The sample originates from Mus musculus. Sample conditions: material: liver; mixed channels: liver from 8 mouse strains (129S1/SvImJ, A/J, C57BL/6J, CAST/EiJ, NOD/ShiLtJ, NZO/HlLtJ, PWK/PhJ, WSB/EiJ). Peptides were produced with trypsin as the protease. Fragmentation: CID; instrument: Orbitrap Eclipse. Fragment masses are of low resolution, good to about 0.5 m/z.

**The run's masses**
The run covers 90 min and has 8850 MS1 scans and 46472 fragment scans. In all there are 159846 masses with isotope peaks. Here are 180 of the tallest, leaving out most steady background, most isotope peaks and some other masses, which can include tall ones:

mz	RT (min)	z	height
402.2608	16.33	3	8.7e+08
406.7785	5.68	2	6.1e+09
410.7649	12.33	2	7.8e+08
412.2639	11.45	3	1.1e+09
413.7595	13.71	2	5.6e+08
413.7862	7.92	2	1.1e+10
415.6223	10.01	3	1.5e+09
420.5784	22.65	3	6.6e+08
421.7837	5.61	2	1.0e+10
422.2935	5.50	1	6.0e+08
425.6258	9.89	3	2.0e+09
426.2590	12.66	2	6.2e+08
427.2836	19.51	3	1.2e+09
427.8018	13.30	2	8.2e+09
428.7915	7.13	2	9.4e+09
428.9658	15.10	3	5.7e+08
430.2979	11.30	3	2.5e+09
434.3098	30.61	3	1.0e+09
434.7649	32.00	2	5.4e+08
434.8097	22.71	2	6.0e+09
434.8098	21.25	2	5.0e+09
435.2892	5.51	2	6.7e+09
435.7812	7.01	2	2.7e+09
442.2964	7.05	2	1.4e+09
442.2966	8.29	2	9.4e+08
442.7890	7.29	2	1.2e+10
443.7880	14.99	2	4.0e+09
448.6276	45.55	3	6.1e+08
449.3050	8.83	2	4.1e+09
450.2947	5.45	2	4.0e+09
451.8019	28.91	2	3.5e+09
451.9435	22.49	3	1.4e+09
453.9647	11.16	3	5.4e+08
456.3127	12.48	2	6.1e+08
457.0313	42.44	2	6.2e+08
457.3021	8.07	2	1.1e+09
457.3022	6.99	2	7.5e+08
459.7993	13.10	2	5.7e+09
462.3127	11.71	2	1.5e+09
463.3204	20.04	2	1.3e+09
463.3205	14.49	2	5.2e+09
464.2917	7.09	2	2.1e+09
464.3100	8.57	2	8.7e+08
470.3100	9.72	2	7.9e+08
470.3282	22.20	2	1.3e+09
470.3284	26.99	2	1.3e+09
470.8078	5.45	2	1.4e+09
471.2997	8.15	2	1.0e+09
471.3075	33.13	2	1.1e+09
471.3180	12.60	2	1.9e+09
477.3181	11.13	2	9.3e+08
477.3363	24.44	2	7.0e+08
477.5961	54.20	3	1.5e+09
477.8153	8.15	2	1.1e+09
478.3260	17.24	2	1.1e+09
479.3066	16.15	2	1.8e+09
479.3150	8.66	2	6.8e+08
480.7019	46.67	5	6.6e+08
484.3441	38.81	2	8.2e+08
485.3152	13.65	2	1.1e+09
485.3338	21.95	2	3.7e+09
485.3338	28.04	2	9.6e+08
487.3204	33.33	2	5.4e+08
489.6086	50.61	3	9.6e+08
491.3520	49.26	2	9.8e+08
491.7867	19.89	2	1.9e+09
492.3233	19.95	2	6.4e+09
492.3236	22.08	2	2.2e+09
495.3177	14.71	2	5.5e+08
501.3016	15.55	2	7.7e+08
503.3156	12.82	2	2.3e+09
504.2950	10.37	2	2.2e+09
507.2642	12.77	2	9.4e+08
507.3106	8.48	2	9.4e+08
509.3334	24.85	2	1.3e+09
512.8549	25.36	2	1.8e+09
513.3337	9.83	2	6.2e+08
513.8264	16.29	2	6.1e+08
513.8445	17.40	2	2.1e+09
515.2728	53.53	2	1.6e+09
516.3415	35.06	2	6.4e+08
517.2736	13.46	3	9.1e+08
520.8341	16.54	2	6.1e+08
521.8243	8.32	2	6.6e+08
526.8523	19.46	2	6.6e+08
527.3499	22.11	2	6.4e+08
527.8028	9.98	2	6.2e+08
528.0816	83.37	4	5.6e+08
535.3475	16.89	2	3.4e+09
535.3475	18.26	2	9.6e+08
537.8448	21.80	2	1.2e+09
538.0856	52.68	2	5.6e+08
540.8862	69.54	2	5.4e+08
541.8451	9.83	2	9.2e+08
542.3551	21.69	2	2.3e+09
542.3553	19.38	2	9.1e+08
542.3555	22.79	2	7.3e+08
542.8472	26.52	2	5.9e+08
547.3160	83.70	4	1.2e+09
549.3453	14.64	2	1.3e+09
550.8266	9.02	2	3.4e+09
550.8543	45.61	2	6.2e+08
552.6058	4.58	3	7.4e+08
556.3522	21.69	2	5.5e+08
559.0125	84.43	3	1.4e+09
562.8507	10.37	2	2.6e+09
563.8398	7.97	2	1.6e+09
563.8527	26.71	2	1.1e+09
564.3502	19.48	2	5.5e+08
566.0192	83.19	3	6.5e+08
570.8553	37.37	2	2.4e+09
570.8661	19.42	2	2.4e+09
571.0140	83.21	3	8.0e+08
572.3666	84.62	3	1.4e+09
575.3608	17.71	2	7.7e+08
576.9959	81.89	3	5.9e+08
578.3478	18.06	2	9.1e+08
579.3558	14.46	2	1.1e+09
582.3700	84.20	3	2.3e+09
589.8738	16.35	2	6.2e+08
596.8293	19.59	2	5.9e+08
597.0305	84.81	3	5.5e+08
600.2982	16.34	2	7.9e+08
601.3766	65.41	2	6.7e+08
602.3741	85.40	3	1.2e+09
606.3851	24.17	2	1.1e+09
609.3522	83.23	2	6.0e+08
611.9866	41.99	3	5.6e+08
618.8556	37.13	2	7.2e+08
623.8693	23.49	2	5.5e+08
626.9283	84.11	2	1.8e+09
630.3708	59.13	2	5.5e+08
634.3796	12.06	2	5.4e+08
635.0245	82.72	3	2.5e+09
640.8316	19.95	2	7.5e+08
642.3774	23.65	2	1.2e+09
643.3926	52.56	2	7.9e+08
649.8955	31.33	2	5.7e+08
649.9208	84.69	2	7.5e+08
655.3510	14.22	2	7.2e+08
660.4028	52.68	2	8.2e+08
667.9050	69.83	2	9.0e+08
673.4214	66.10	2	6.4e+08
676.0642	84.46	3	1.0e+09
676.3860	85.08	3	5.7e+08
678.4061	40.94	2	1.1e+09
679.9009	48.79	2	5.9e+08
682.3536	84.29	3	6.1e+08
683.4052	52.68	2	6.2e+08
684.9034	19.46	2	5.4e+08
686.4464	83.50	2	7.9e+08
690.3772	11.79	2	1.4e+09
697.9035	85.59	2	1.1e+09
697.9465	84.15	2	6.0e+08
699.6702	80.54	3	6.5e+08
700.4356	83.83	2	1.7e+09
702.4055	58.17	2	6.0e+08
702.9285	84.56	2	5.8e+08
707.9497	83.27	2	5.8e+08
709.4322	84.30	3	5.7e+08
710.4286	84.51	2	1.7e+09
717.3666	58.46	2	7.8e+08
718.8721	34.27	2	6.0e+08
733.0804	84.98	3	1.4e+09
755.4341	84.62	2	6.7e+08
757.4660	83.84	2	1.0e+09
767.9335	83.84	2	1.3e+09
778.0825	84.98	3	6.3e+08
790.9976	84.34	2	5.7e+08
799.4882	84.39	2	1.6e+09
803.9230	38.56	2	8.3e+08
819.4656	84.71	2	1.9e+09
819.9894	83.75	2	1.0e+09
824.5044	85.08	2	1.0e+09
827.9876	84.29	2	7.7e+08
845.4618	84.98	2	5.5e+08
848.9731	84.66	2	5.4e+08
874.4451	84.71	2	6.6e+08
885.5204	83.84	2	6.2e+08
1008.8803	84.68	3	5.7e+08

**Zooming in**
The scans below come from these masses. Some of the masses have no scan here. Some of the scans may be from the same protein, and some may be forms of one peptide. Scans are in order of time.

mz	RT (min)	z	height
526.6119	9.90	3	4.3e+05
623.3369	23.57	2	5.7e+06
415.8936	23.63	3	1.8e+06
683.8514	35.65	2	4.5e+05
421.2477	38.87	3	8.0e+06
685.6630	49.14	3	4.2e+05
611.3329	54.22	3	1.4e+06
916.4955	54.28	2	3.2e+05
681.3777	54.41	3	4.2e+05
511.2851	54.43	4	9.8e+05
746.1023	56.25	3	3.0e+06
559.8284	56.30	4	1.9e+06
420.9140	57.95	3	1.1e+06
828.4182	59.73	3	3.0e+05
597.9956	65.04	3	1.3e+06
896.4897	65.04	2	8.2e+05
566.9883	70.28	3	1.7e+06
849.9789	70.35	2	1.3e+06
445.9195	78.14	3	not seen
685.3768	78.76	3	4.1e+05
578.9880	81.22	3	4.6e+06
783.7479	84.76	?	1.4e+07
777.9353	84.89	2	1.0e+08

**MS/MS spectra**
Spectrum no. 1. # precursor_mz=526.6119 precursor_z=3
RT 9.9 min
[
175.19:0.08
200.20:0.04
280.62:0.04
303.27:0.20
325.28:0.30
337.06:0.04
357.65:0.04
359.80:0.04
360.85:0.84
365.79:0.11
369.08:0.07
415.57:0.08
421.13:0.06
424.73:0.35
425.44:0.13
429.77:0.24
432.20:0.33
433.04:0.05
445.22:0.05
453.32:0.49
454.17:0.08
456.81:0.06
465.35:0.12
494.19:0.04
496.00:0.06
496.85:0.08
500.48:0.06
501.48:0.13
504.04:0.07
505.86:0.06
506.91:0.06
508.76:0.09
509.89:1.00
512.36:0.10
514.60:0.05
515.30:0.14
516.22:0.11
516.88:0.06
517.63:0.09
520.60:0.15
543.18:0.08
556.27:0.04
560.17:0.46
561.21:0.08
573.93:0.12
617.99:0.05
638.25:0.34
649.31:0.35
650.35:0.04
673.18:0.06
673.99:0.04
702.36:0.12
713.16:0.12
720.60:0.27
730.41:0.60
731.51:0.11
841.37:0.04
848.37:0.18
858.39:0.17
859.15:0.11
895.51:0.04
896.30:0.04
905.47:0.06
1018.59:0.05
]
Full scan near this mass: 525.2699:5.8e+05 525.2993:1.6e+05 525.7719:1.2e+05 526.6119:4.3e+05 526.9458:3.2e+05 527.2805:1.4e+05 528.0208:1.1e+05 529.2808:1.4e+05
Leading candidate: [+304.2071]-SQEAQGLQEQR
Probability: 0.99
Matched peaks: 175.19: y1, 280.62: y4^2, 303.27: y2, 325.28: b3^2, 360.85: b4^2, 365.79: y6^2, 424.73: b5^2, 429.77: y7^2, 432.20: y3, 433.04: y3 M+1, 453.32: b6^2, 465.35: y8^2, 509.89: b7^2, 543.18: y4-NH3, 560.17: y4, 561.21: y4 M+1, 573.93: b8^2, 638.25: b9^2, 649.31: b3, 650.35: b3 M+1, 673.18: y5, 673.99: y5 M+1, 702.36: b10^2 or b4-H2O, 720.60: b4, 730.41: y6, 731.51: y6 M+1, 841.37: y7-NH3, 848.37: b5, 858.39: y7, 905.47: b6, 1018.59: b7

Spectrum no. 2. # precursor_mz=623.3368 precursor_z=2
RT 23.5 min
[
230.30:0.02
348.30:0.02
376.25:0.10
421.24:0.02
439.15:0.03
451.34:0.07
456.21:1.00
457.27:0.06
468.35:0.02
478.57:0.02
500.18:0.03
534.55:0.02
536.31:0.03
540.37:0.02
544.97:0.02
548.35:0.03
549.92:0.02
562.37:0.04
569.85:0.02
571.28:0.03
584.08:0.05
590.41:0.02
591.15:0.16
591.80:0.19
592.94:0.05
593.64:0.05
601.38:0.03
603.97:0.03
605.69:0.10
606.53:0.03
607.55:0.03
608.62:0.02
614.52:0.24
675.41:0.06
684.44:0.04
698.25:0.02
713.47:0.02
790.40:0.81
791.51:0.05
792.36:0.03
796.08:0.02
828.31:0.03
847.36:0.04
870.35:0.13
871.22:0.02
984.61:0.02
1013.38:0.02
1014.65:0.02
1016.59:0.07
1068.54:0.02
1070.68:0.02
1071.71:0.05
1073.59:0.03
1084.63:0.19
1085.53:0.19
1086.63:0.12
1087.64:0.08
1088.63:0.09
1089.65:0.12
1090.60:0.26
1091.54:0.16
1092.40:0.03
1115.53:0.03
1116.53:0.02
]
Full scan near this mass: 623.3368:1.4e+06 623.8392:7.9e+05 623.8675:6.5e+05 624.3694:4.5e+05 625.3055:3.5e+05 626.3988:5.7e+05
Leading candidate: [+304.2071]-AWLDGHSR
Probability: 0.99
Matched peaks: 376.25: b1, 439.15: y4-NH3, 456.21: y4, 457.27: y4 M+1, 562.37: b2, 571.28: y5, 614.52: precursor-H2O^2, 675.41: b3, 684.44: y6, 790.40: b4, 791.51: b4 M+1, 847.36: b5, 870.35: y7, 871.22: y7 M+1, 984.61: b6

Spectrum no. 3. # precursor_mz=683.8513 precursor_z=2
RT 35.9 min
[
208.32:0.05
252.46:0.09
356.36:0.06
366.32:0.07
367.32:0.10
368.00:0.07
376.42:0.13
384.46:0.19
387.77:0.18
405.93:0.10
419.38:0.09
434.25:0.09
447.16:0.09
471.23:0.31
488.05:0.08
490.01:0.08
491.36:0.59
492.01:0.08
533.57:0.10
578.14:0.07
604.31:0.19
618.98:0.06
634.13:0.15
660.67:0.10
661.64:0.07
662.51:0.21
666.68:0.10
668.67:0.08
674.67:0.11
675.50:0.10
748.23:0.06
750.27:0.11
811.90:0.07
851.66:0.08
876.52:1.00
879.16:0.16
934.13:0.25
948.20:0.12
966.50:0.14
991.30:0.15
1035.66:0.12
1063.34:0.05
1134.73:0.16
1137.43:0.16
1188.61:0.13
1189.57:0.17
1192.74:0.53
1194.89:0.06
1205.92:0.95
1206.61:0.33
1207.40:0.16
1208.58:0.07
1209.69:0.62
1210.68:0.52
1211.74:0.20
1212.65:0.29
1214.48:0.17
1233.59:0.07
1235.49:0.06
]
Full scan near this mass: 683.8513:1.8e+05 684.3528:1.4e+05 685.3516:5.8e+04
Leading candidate: [+304.2071]-ADLSGMSPER
Probability: 0.99
Matched peaks: 376.42: b1, 471.23: y4-NH3, 491.36: b2, 604.31: b3, 748.23: b5, 876.52: y8, 966.50: b7, 991.30: y9, 1063.34: b8, 1192.74: b9

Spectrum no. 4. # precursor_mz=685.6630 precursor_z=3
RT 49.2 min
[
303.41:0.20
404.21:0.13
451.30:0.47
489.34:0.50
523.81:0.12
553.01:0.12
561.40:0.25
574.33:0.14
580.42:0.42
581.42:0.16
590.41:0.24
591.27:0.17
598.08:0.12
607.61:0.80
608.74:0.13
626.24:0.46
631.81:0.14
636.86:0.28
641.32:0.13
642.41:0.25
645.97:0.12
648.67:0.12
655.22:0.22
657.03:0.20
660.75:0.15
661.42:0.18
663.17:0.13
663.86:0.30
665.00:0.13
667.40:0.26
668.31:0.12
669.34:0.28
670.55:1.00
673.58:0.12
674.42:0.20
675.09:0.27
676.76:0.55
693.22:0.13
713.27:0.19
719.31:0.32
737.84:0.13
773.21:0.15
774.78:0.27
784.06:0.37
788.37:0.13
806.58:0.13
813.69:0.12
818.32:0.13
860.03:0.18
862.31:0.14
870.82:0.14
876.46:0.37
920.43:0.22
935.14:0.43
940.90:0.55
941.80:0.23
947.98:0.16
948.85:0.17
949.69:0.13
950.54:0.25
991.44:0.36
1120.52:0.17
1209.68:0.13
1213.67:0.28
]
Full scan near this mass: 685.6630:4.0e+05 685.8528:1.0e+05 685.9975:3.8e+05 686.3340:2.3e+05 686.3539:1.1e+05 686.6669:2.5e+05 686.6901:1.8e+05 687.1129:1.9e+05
Leading candidate: [+304.2071]-VSVESEES[+27.9949]YSHWQR
Probability: 0.85
Runners-up: none of these (confidence 0.15)
Matched peaks: 404.21: b1, 489.34: y3, 590.41: b3 or b8^2, 626.24: y4, 713.27: y5, 719.31: b4, 784.06: b11^2, 788.37: b5-H2O, 806.58: b5, 876.46: y6, 940.90: b13^2, 991.44: y7, 1120.52: y8

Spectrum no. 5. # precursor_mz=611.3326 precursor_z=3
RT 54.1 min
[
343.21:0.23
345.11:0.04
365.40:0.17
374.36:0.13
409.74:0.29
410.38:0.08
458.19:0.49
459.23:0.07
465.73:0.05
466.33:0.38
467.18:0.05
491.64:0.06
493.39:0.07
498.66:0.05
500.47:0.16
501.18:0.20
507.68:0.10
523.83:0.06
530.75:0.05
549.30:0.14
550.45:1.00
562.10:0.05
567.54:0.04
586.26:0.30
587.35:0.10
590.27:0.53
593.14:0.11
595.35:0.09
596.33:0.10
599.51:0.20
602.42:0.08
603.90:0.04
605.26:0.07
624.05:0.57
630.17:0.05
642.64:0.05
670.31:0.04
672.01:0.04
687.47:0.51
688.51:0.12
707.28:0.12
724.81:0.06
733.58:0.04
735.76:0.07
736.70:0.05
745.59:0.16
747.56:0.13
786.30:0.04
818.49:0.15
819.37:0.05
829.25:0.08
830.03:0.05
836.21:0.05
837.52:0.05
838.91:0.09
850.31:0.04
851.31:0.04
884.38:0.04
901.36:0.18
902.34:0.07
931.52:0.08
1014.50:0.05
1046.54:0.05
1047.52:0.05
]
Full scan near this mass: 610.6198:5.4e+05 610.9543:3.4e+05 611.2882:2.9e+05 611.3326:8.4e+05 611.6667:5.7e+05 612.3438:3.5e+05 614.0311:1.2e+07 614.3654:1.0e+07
Leading candidate: [+304.2071]-AQGSVALS[+27.9949]VTQDPAR
Probability: 0.90
Matched peaks: 343.21: y3, 374.36: b5^2, 409.74: b6^2, 458.19: y4, 459.23: y4 M+1, 466.33: b7^2, 507.68: y9^2, 523.83: b8^2, 586.26: y5, 587.35: y5 M+1, 593.14: y11^2, 624.05: b10^2, 670.31: y6-NH3, 687.47: y6, 688.51: y6 M+1, 745.59: b12^2, 747.56: b5, 818.49: b6, 819.37: b6 M+1, 884.38: y8-NH3, 901.36: y8, 902.34: y8 M+1, 931.52: b7, 1014.50: y9, 1046.54: b8

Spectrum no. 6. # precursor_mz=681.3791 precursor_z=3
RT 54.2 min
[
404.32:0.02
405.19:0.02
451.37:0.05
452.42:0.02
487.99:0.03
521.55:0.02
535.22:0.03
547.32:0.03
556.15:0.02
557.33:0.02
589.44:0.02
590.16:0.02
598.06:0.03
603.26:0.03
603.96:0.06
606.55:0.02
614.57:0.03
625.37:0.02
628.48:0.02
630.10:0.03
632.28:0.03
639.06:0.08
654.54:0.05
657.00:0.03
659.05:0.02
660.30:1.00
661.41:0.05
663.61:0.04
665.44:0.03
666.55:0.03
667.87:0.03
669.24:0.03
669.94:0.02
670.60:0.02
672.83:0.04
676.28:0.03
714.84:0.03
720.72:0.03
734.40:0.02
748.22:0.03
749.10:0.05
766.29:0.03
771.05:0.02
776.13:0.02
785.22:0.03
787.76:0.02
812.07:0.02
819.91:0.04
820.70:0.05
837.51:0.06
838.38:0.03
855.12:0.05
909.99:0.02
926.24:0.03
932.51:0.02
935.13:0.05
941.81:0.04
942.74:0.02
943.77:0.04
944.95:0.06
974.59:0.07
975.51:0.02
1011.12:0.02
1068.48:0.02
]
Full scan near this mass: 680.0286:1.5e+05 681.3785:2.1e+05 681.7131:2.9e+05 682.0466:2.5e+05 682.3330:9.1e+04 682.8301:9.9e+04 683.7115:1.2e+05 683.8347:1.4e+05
Leading candidate: [+304.2071]-VPLVAM[+15.9949]HHAYVVTER
Probability: 0.99
Matched peaks: 404.32: b1, 614.57: b3, 639.06: b9^2, 837.51: y7, 838.38: y7 M+1, 974.59: y8, 975.51: y8 M+1

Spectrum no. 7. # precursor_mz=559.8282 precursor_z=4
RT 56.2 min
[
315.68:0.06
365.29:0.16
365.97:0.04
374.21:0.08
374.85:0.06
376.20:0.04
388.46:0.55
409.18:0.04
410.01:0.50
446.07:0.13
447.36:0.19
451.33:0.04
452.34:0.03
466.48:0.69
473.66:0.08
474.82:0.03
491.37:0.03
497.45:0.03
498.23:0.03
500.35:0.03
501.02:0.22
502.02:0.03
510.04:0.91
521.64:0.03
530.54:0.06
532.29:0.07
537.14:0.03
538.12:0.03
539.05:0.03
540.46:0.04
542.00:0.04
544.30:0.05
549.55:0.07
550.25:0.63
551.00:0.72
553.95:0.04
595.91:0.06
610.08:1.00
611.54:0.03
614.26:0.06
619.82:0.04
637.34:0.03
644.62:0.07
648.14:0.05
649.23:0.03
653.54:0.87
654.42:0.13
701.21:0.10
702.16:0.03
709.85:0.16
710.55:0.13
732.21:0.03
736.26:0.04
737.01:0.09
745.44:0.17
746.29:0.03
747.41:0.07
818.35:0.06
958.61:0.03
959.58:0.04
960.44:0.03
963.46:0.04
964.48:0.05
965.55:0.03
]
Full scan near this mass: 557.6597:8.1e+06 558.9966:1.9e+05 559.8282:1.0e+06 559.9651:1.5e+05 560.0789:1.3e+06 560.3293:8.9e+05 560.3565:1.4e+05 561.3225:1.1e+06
Against scan 5, the neutral mass is about 404.31 Da heavier. Shared peaks include that scan's b5, b6, b6^2 and b7^2. Moved by the same mass, divided by the ion's charge: scan 5's y9^2 to 709.85 (y10^2 here).
Leading candidate: [+304.2071]-AQGSVALSVTQDPARK[+304.2071]
Probability: 0.99
Matched peaks: 376.20: b1, 388.46: y4^2, 410.01: b6^2, 446.07: y5^2, 451.33: y1, 466.48: b7^2, 501.02: b8-H2O^2, 510.04: b8^2, 550.25: b9-H2O^2, 610.08: y8^2 or b10^2, 653.54: y9^2, 701.21: y10-H2O^2 or y10-NH3^2, 709.85: y10^2, 745.44: y11^2, 747.41: b5, 818.35: b6

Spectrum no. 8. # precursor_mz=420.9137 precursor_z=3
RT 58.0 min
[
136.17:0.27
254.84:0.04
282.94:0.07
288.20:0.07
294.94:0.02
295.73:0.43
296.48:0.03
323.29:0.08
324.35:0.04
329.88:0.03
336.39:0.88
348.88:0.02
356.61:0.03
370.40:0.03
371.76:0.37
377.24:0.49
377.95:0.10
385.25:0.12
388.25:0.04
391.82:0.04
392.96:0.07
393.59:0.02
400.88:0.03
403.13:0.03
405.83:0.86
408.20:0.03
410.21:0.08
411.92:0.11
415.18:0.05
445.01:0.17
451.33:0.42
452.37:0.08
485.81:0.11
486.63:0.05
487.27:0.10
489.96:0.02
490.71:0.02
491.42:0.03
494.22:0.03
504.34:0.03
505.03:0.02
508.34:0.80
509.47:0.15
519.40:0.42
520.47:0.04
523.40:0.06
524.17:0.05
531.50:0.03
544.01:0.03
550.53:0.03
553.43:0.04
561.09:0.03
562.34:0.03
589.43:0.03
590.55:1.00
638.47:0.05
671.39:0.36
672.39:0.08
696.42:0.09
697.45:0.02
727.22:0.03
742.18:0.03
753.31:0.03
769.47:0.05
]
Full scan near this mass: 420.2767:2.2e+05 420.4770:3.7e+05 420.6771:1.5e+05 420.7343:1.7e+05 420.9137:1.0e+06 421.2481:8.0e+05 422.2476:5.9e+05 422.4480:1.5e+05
Leading candidate: [+304.2071]-TIAYGYIR
Probability: 0.99
Matched peaks: 136.17: Y immonium, 254.84: y4^2, 288.20: y2, 295.73: b3^2, 336.39: y5^2, 371.76: y6^2, 377.24: b4^2, 405.83: b5^2, 451.33: y3, 452.37: y3 M+1, 487.27: b6^2, 491.42: a2, 508.34: y4, 509.47: y4 M+1, 519.40: b2, 520.47: b2 M+1, 590.55: b3, 671.39: y5, 672.39: y5 M+1

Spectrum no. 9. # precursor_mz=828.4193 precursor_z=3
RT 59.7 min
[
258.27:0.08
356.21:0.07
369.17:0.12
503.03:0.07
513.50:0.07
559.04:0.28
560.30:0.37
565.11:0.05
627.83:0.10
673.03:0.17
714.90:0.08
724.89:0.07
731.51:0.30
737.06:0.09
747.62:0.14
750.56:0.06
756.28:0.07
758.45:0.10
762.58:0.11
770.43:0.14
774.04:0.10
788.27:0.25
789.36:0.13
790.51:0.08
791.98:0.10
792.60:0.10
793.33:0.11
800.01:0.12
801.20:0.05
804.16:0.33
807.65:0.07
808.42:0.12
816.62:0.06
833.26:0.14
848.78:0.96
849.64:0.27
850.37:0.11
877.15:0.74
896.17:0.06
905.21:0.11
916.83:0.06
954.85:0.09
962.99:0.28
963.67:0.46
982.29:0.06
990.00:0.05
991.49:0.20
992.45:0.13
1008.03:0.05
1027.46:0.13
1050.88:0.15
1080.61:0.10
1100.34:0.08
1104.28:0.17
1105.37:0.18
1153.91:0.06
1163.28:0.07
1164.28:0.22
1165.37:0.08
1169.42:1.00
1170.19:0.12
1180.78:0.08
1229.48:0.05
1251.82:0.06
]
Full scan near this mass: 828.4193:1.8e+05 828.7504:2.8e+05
Leading candidate: [+304.2071]-K[+304.2071]PC[+57.0215]PYEQALGGDGPEEQ
Probability: 0.99
Matched peaks: 369.17: b1^2, 559.04: y5, 627.83: b5^2, 731.51: y7, 756.28: b7^2, 788.27: y8, 789.36: y8 M+1, 791.98: b8^2, 848.78: b9^2, 877.15: b10^2, 962.99: b12^2, 991.49: b13^2, 1100.34: y11, 1169.42: b16^2, 1229.48: y12

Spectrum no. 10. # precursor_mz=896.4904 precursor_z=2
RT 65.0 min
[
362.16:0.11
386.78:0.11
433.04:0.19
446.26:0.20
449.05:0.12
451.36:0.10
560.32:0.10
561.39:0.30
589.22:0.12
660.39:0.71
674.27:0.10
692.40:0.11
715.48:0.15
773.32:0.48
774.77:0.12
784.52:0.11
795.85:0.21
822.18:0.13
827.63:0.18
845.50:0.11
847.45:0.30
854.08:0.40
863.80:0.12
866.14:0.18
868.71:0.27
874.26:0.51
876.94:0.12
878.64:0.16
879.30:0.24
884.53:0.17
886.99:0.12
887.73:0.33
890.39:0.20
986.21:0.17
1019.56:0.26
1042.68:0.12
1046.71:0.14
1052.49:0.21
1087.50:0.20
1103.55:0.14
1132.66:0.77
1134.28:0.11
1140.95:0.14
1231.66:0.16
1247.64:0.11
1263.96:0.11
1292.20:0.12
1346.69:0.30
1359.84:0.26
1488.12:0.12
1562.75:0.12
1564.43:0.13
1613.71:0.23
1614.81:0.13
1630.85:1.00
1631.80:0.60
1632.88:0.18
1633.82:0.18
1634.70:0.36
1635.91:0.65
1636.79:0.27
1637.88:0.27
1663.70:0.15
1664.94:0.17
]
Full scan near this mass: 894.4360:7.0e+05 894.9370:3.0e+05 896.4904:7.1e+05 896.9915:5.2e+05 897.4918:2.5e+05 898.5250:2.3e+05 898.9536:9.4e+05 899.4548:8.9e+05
Leading candidate: [+304.2071]-GAQVIENC[+57.0215]AVTGIR
Probability: 0.99
Matched peaks: 362.16: b1, 433.04: b2, 446.26: y4, 561.39: b3, 660.39: b4, 773.32: b5, 884.53: b6-H2O, 887.73: precursor-H2O^2, 890.39: y8, 1019.56: y9, 1132.66: y10, 1231.66: y11, 1247.64: b9, 1346.69: b10, 1359.84: y12

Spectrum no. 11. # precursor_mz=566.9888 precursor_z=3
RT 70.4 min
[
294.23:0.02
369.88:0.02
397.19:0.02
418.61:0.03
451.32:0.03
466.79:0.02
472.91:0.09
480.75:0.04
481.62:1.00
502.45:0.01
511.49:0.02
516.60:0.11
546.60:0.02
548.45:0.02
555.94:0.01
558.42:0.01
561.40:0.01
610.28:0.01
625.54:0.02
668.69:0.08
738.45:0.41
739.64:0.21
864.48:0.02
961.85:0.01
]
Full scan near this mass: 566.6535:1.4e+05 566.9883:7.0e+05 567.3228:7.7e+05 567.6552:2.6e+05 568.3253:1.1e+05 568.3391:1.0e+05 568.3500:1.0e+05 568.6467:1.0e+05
Leading candidate: [+304.2071]-ASFQPPVCNK[+304.2071]
Probability: 0.99
Matched peaks: 418.61: b5^2, 451.32: y1, 472.91: y6-NH3^2, 481.62: y6^2, 516.60: b7^2, 668.69: y3, 738.45: b4, 739.64: b4 M+1, 864.48: y5

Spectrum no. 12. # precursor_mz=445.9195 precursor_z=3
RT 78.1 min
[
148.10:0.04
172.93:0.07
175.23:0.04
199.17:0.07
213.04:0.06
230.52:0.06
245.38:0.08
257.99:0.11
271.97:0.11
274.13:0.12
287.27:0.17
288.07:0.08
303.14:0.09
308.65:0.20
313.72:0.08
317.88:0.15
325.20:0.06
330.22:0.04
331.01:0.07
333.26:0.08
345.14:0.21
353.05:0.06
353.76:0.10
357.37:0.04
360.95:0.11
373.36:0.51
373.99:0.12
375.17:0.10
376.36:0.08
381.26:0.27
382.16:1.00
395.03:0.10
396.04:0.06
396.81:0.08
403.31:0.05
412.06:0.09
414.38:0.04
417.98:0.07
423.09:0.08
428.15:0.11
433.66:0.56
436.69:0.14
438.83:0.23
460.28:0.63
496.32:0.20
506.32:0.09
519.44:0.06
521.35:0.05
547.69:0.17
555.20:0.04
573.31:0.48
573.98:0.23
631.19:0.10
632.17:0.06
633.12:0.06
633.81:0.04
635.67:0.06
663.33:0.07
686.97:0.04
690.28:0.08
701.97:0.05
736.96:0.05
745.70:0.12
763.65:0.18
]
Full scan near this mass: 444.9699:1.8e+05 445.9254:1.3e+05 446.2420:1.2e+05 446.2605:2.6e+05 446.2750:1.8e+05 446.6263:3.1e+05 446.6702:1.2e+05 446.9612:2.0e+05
Leading candidate: [+304.2071]-LESELDGLR
Probability: 0.99
Matched peaks: 175.23: y1, 287.27: y5^2, 345.14: y3, 373.36: b4-H2O^2, 382.16: b4^2, 438.83: b5^2, 460.28: y4, 496.32: b6^2, 519.44: a2, 573.31: y5

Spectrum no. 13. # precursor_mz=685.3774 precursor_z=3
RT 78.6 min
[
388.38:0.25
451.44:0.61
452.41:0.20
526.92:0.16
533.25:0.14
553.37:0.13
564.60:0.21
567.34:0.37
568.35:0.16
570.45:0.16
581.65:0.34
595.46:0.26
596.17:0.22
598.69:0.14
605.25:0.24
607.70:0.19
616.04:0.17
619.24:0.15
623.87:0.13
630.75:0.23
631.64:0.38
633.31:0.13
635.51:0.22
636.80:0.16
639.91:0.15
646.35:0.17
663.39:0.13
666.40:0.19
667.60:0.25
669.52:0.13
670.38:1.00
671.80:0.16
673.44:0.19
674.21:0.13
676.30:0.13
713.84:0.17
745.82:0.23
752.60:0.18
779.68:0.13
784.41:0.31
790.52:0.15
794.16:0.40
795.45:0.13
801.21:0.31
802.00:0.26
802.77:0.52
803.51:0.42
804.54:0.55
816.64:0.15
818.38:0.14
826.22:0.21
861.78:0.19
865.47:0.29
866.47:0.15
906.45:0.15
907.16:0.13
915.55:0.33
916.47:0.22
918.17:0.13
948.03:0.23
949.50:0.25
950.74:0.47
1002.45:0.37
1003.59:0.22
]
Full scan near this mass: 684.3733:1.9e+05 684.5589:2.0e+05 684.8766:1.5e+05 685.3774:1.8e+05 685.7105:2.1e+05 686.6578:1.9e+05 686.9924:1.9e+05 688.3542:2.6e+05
Leading candidate: [+304.2071]-VPLVAMHHAYVVT[+27.9949]ER
Probability: 0.80
Runners-up: none of these (confidence 0.20)
Matched peaks: 526.92: b7^2, 570.45: y9^2, 595.46: b8^2, 630.75: b9^2, 784.41: b5, 794.16: y6, 826.22: y14^2, 865.47: y7, 866.47: y7 M+1, 915.55: b6, 916.47: b6 M+1, 1002.45: y8, 1003.59: y8 M+1

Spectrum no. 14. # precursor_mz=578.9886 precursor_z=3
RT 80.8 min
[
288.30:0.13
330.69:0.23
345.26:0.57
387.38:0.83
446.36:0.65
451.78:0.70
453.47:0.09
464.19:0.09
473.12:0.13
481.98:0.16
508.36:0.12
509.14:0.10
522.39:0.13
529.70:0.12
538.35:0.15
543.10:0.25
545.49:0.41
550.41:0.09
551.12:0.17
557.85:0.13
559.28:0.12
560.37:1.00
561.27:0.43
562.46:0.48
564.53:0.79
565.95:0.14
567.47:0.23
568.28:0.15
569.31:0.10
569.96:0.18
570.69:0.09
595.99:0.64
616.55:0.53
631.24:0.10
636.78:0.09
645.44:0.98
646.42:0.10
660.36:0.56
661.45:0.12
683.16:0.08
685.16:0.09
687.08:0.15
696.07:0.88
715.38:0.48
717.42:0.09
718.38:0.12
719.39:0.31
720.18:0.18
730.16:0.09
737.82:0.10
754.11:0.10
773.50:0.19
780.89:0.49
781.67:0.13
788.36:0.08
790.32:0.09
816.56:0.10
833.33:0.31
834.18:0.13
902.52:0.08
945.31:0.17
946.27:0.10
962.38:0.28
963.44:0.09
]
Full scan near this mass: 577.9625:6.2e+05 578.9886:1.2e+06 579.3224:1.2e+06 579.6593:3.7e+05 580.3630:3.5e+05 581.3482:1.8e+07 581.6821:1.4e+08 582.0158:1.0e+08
Against scan 10, the neutral mass is about 57.02 Da lighter. Recurring here: that scan's b4, b5 and y4. Shifted by that mass: that scan's y8 to 833.33, y9 to 962.38.
Leading candidate: [+304.2071]-GAQVIENCAVTGIR
Probability: 0.99
Matched peaks: 288.30: y2, 345.26: y3, 446.36: y4, 481.98: y9^2, 538.35: y10^2, 545.49: y5, 560.37: b8^2, 595.99: b9^2, 616.55: y6, 645.44: b10^2, 660.36: b4, 661.45: b4 M+1, 696.07: b11^2, 715.38: b12-H2O^2, 719.39: y7, 773.50: b5, 780.89: b13^2, 833.33: y8, 834.18: y8 M+1, 902.52: b6, 962.38: y9, 963.44: y9 M+1

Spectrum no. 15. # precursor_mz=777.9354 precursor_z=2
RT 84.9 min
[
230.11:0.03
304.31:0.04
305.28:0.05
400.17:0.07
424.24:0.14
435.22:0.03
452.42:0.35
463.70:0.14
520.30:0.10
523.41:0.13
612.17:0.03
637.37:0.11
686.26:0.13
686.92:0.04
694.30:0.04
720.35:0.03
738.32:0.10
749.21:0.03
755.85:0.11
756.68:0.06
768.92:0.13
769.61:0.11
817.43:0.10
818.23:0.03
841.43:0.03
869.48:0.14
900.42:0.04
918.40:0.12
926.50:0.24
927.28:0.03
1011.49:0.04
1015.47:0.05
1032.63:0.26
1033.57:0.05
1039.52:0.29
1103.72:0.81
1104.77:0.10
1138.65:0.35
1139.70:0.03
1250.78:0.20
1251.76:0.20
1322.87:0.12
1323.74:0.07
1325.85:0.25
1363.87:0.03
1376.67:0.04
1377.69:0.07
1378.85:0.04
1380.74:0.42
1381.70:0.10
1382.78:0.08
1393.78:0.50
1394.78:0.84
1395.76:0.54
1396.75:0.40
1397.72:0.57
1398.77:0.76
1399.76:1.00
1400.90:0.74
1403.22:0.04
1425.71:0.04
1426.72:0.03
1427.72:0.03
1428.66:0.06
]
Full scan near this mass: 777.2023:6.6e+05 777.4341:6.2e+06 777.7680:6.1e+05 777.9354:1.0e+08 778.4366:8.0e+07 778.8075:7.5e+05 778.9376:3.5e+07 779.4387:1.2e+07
Leading candidate: [+304.2071]-FANTMGLVIER
Probability: 0.99
Matched peaks: 304.31: y2, 424.24: a1, 452.42: b1, 523.41: b2, 637.37: b3, 686.26: y6, 720.35: b4-H2O, 738.32: b4, 768.92: precursor-H2O^2, 817.43: y7, 818.23: y7 M+1, 841.43: a5, 869.48: b5, 900.42: y8-H2O, 918.40: y8, 926.50: b6, 1011.49: a7, 1015.47: y9-NH3, 1032.63: y9, 1033.57: y9 M+1, 1039.52: b7, 1103.72: y10, 1104.77: y10 M+1, 1138.65: b8, 1139.70: b8 M+1, 1363.87: b10-NH3, 1380.74: b10, 1381.70: b10 M+1

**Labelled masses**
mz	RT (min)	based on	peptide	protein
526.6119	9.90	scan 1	[+304.2071]-SQEAQGLQEQR	Golga2
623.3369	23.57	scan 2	[+304.2071]-AWLDGHSR	Haao
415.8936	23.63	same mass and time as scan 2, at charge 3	[+304.2071]-AWLDGHSR	Haao
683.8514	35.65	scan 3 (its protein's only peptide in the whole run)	[+304.2071]-ADLSGMSPER	Serpinb9 (rests on one peptide)
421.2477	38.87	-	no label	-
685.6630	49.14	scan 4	[+304.2071]-VSVESEES[+27.9949]YSHWQR	Suox
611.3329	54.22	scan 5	[+304.2071]-AQGSVALS[+27.9949]VTQDPAR	Haao
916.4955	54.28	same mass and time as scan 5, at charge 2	[+304.2071]-AQGSVALS[+27.9949]VTQDPAR	Haao
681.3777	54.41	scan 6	[+304.2071]-VPLVAM[+15.9949]HHAYVVTER	Sardh
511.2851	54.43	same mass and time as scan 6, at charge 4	[+304.2071]-VPLVAM[+15.9949]HHAYVVTER	Sardh
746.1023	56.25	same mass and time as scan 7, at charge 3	[+304.2071]-AQGSVALSVTQDPARK[+304.2071]	Haao
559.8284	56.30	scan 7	[+304.2071]-AQGSVALSVTQDPARK[+304.2071]	Haao
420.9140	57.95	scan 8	[+304.2071]-TIAYGYIR	Sardh
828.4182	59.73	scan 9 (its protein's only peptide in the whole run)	[+304.2071]-K[+304.2071]PC[+57.0215]PYEQALGGDGPEEQ	Unc93b1 (rests on one peptide)
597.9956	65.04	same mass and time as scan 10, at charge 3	[+304.2071]-GAQVIENC[+57.0215]AVTGIR	Sardh
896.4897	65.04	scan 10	[+304.2071]-GAQVIENC[+57.0215]AVTGIR	Sardh
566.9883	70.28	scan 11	[+304.2071]-ASFQPPVCNK[+304.2071]	Haao
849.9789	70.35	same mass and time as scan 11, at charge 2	[+304.2071]-ASFQPPVCNK[+304.2071]	Haao
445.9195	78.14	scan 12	[+304.2071]-LESELDGLR	Haao
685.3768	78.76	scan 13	[+304.2071]-VPLVAMHHAYVVT[+27.9949]ER (uncertain)	Sardh, if the peptide is right
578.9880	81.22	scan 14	[+304.2071]-GAQVIENCAVTGIR	Sardh
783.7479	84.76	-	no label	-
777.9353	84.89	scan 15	[+304.2071]-FANTMGLVIER	Haao

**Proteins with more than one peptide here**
- Scans 2, 5, 7, 11, 12 and 15: 6 peptides of 3-hydroxyanthranilate 3,4-dioxygenase (Haao, Q78JT3). These scans cover residues 16-25, 96-106, 109-117, 185-192 and 267-282 of its 286 residues.
- Scans 6, 8, 10 and 14: 3 peptides of Sarcosine dehydrogenase, mitochondrial (Sardh, Q99LB7). These scans cover residues 229-242, 287-301 and 865-872 of its 919 residues. Scan 13 may belong here too.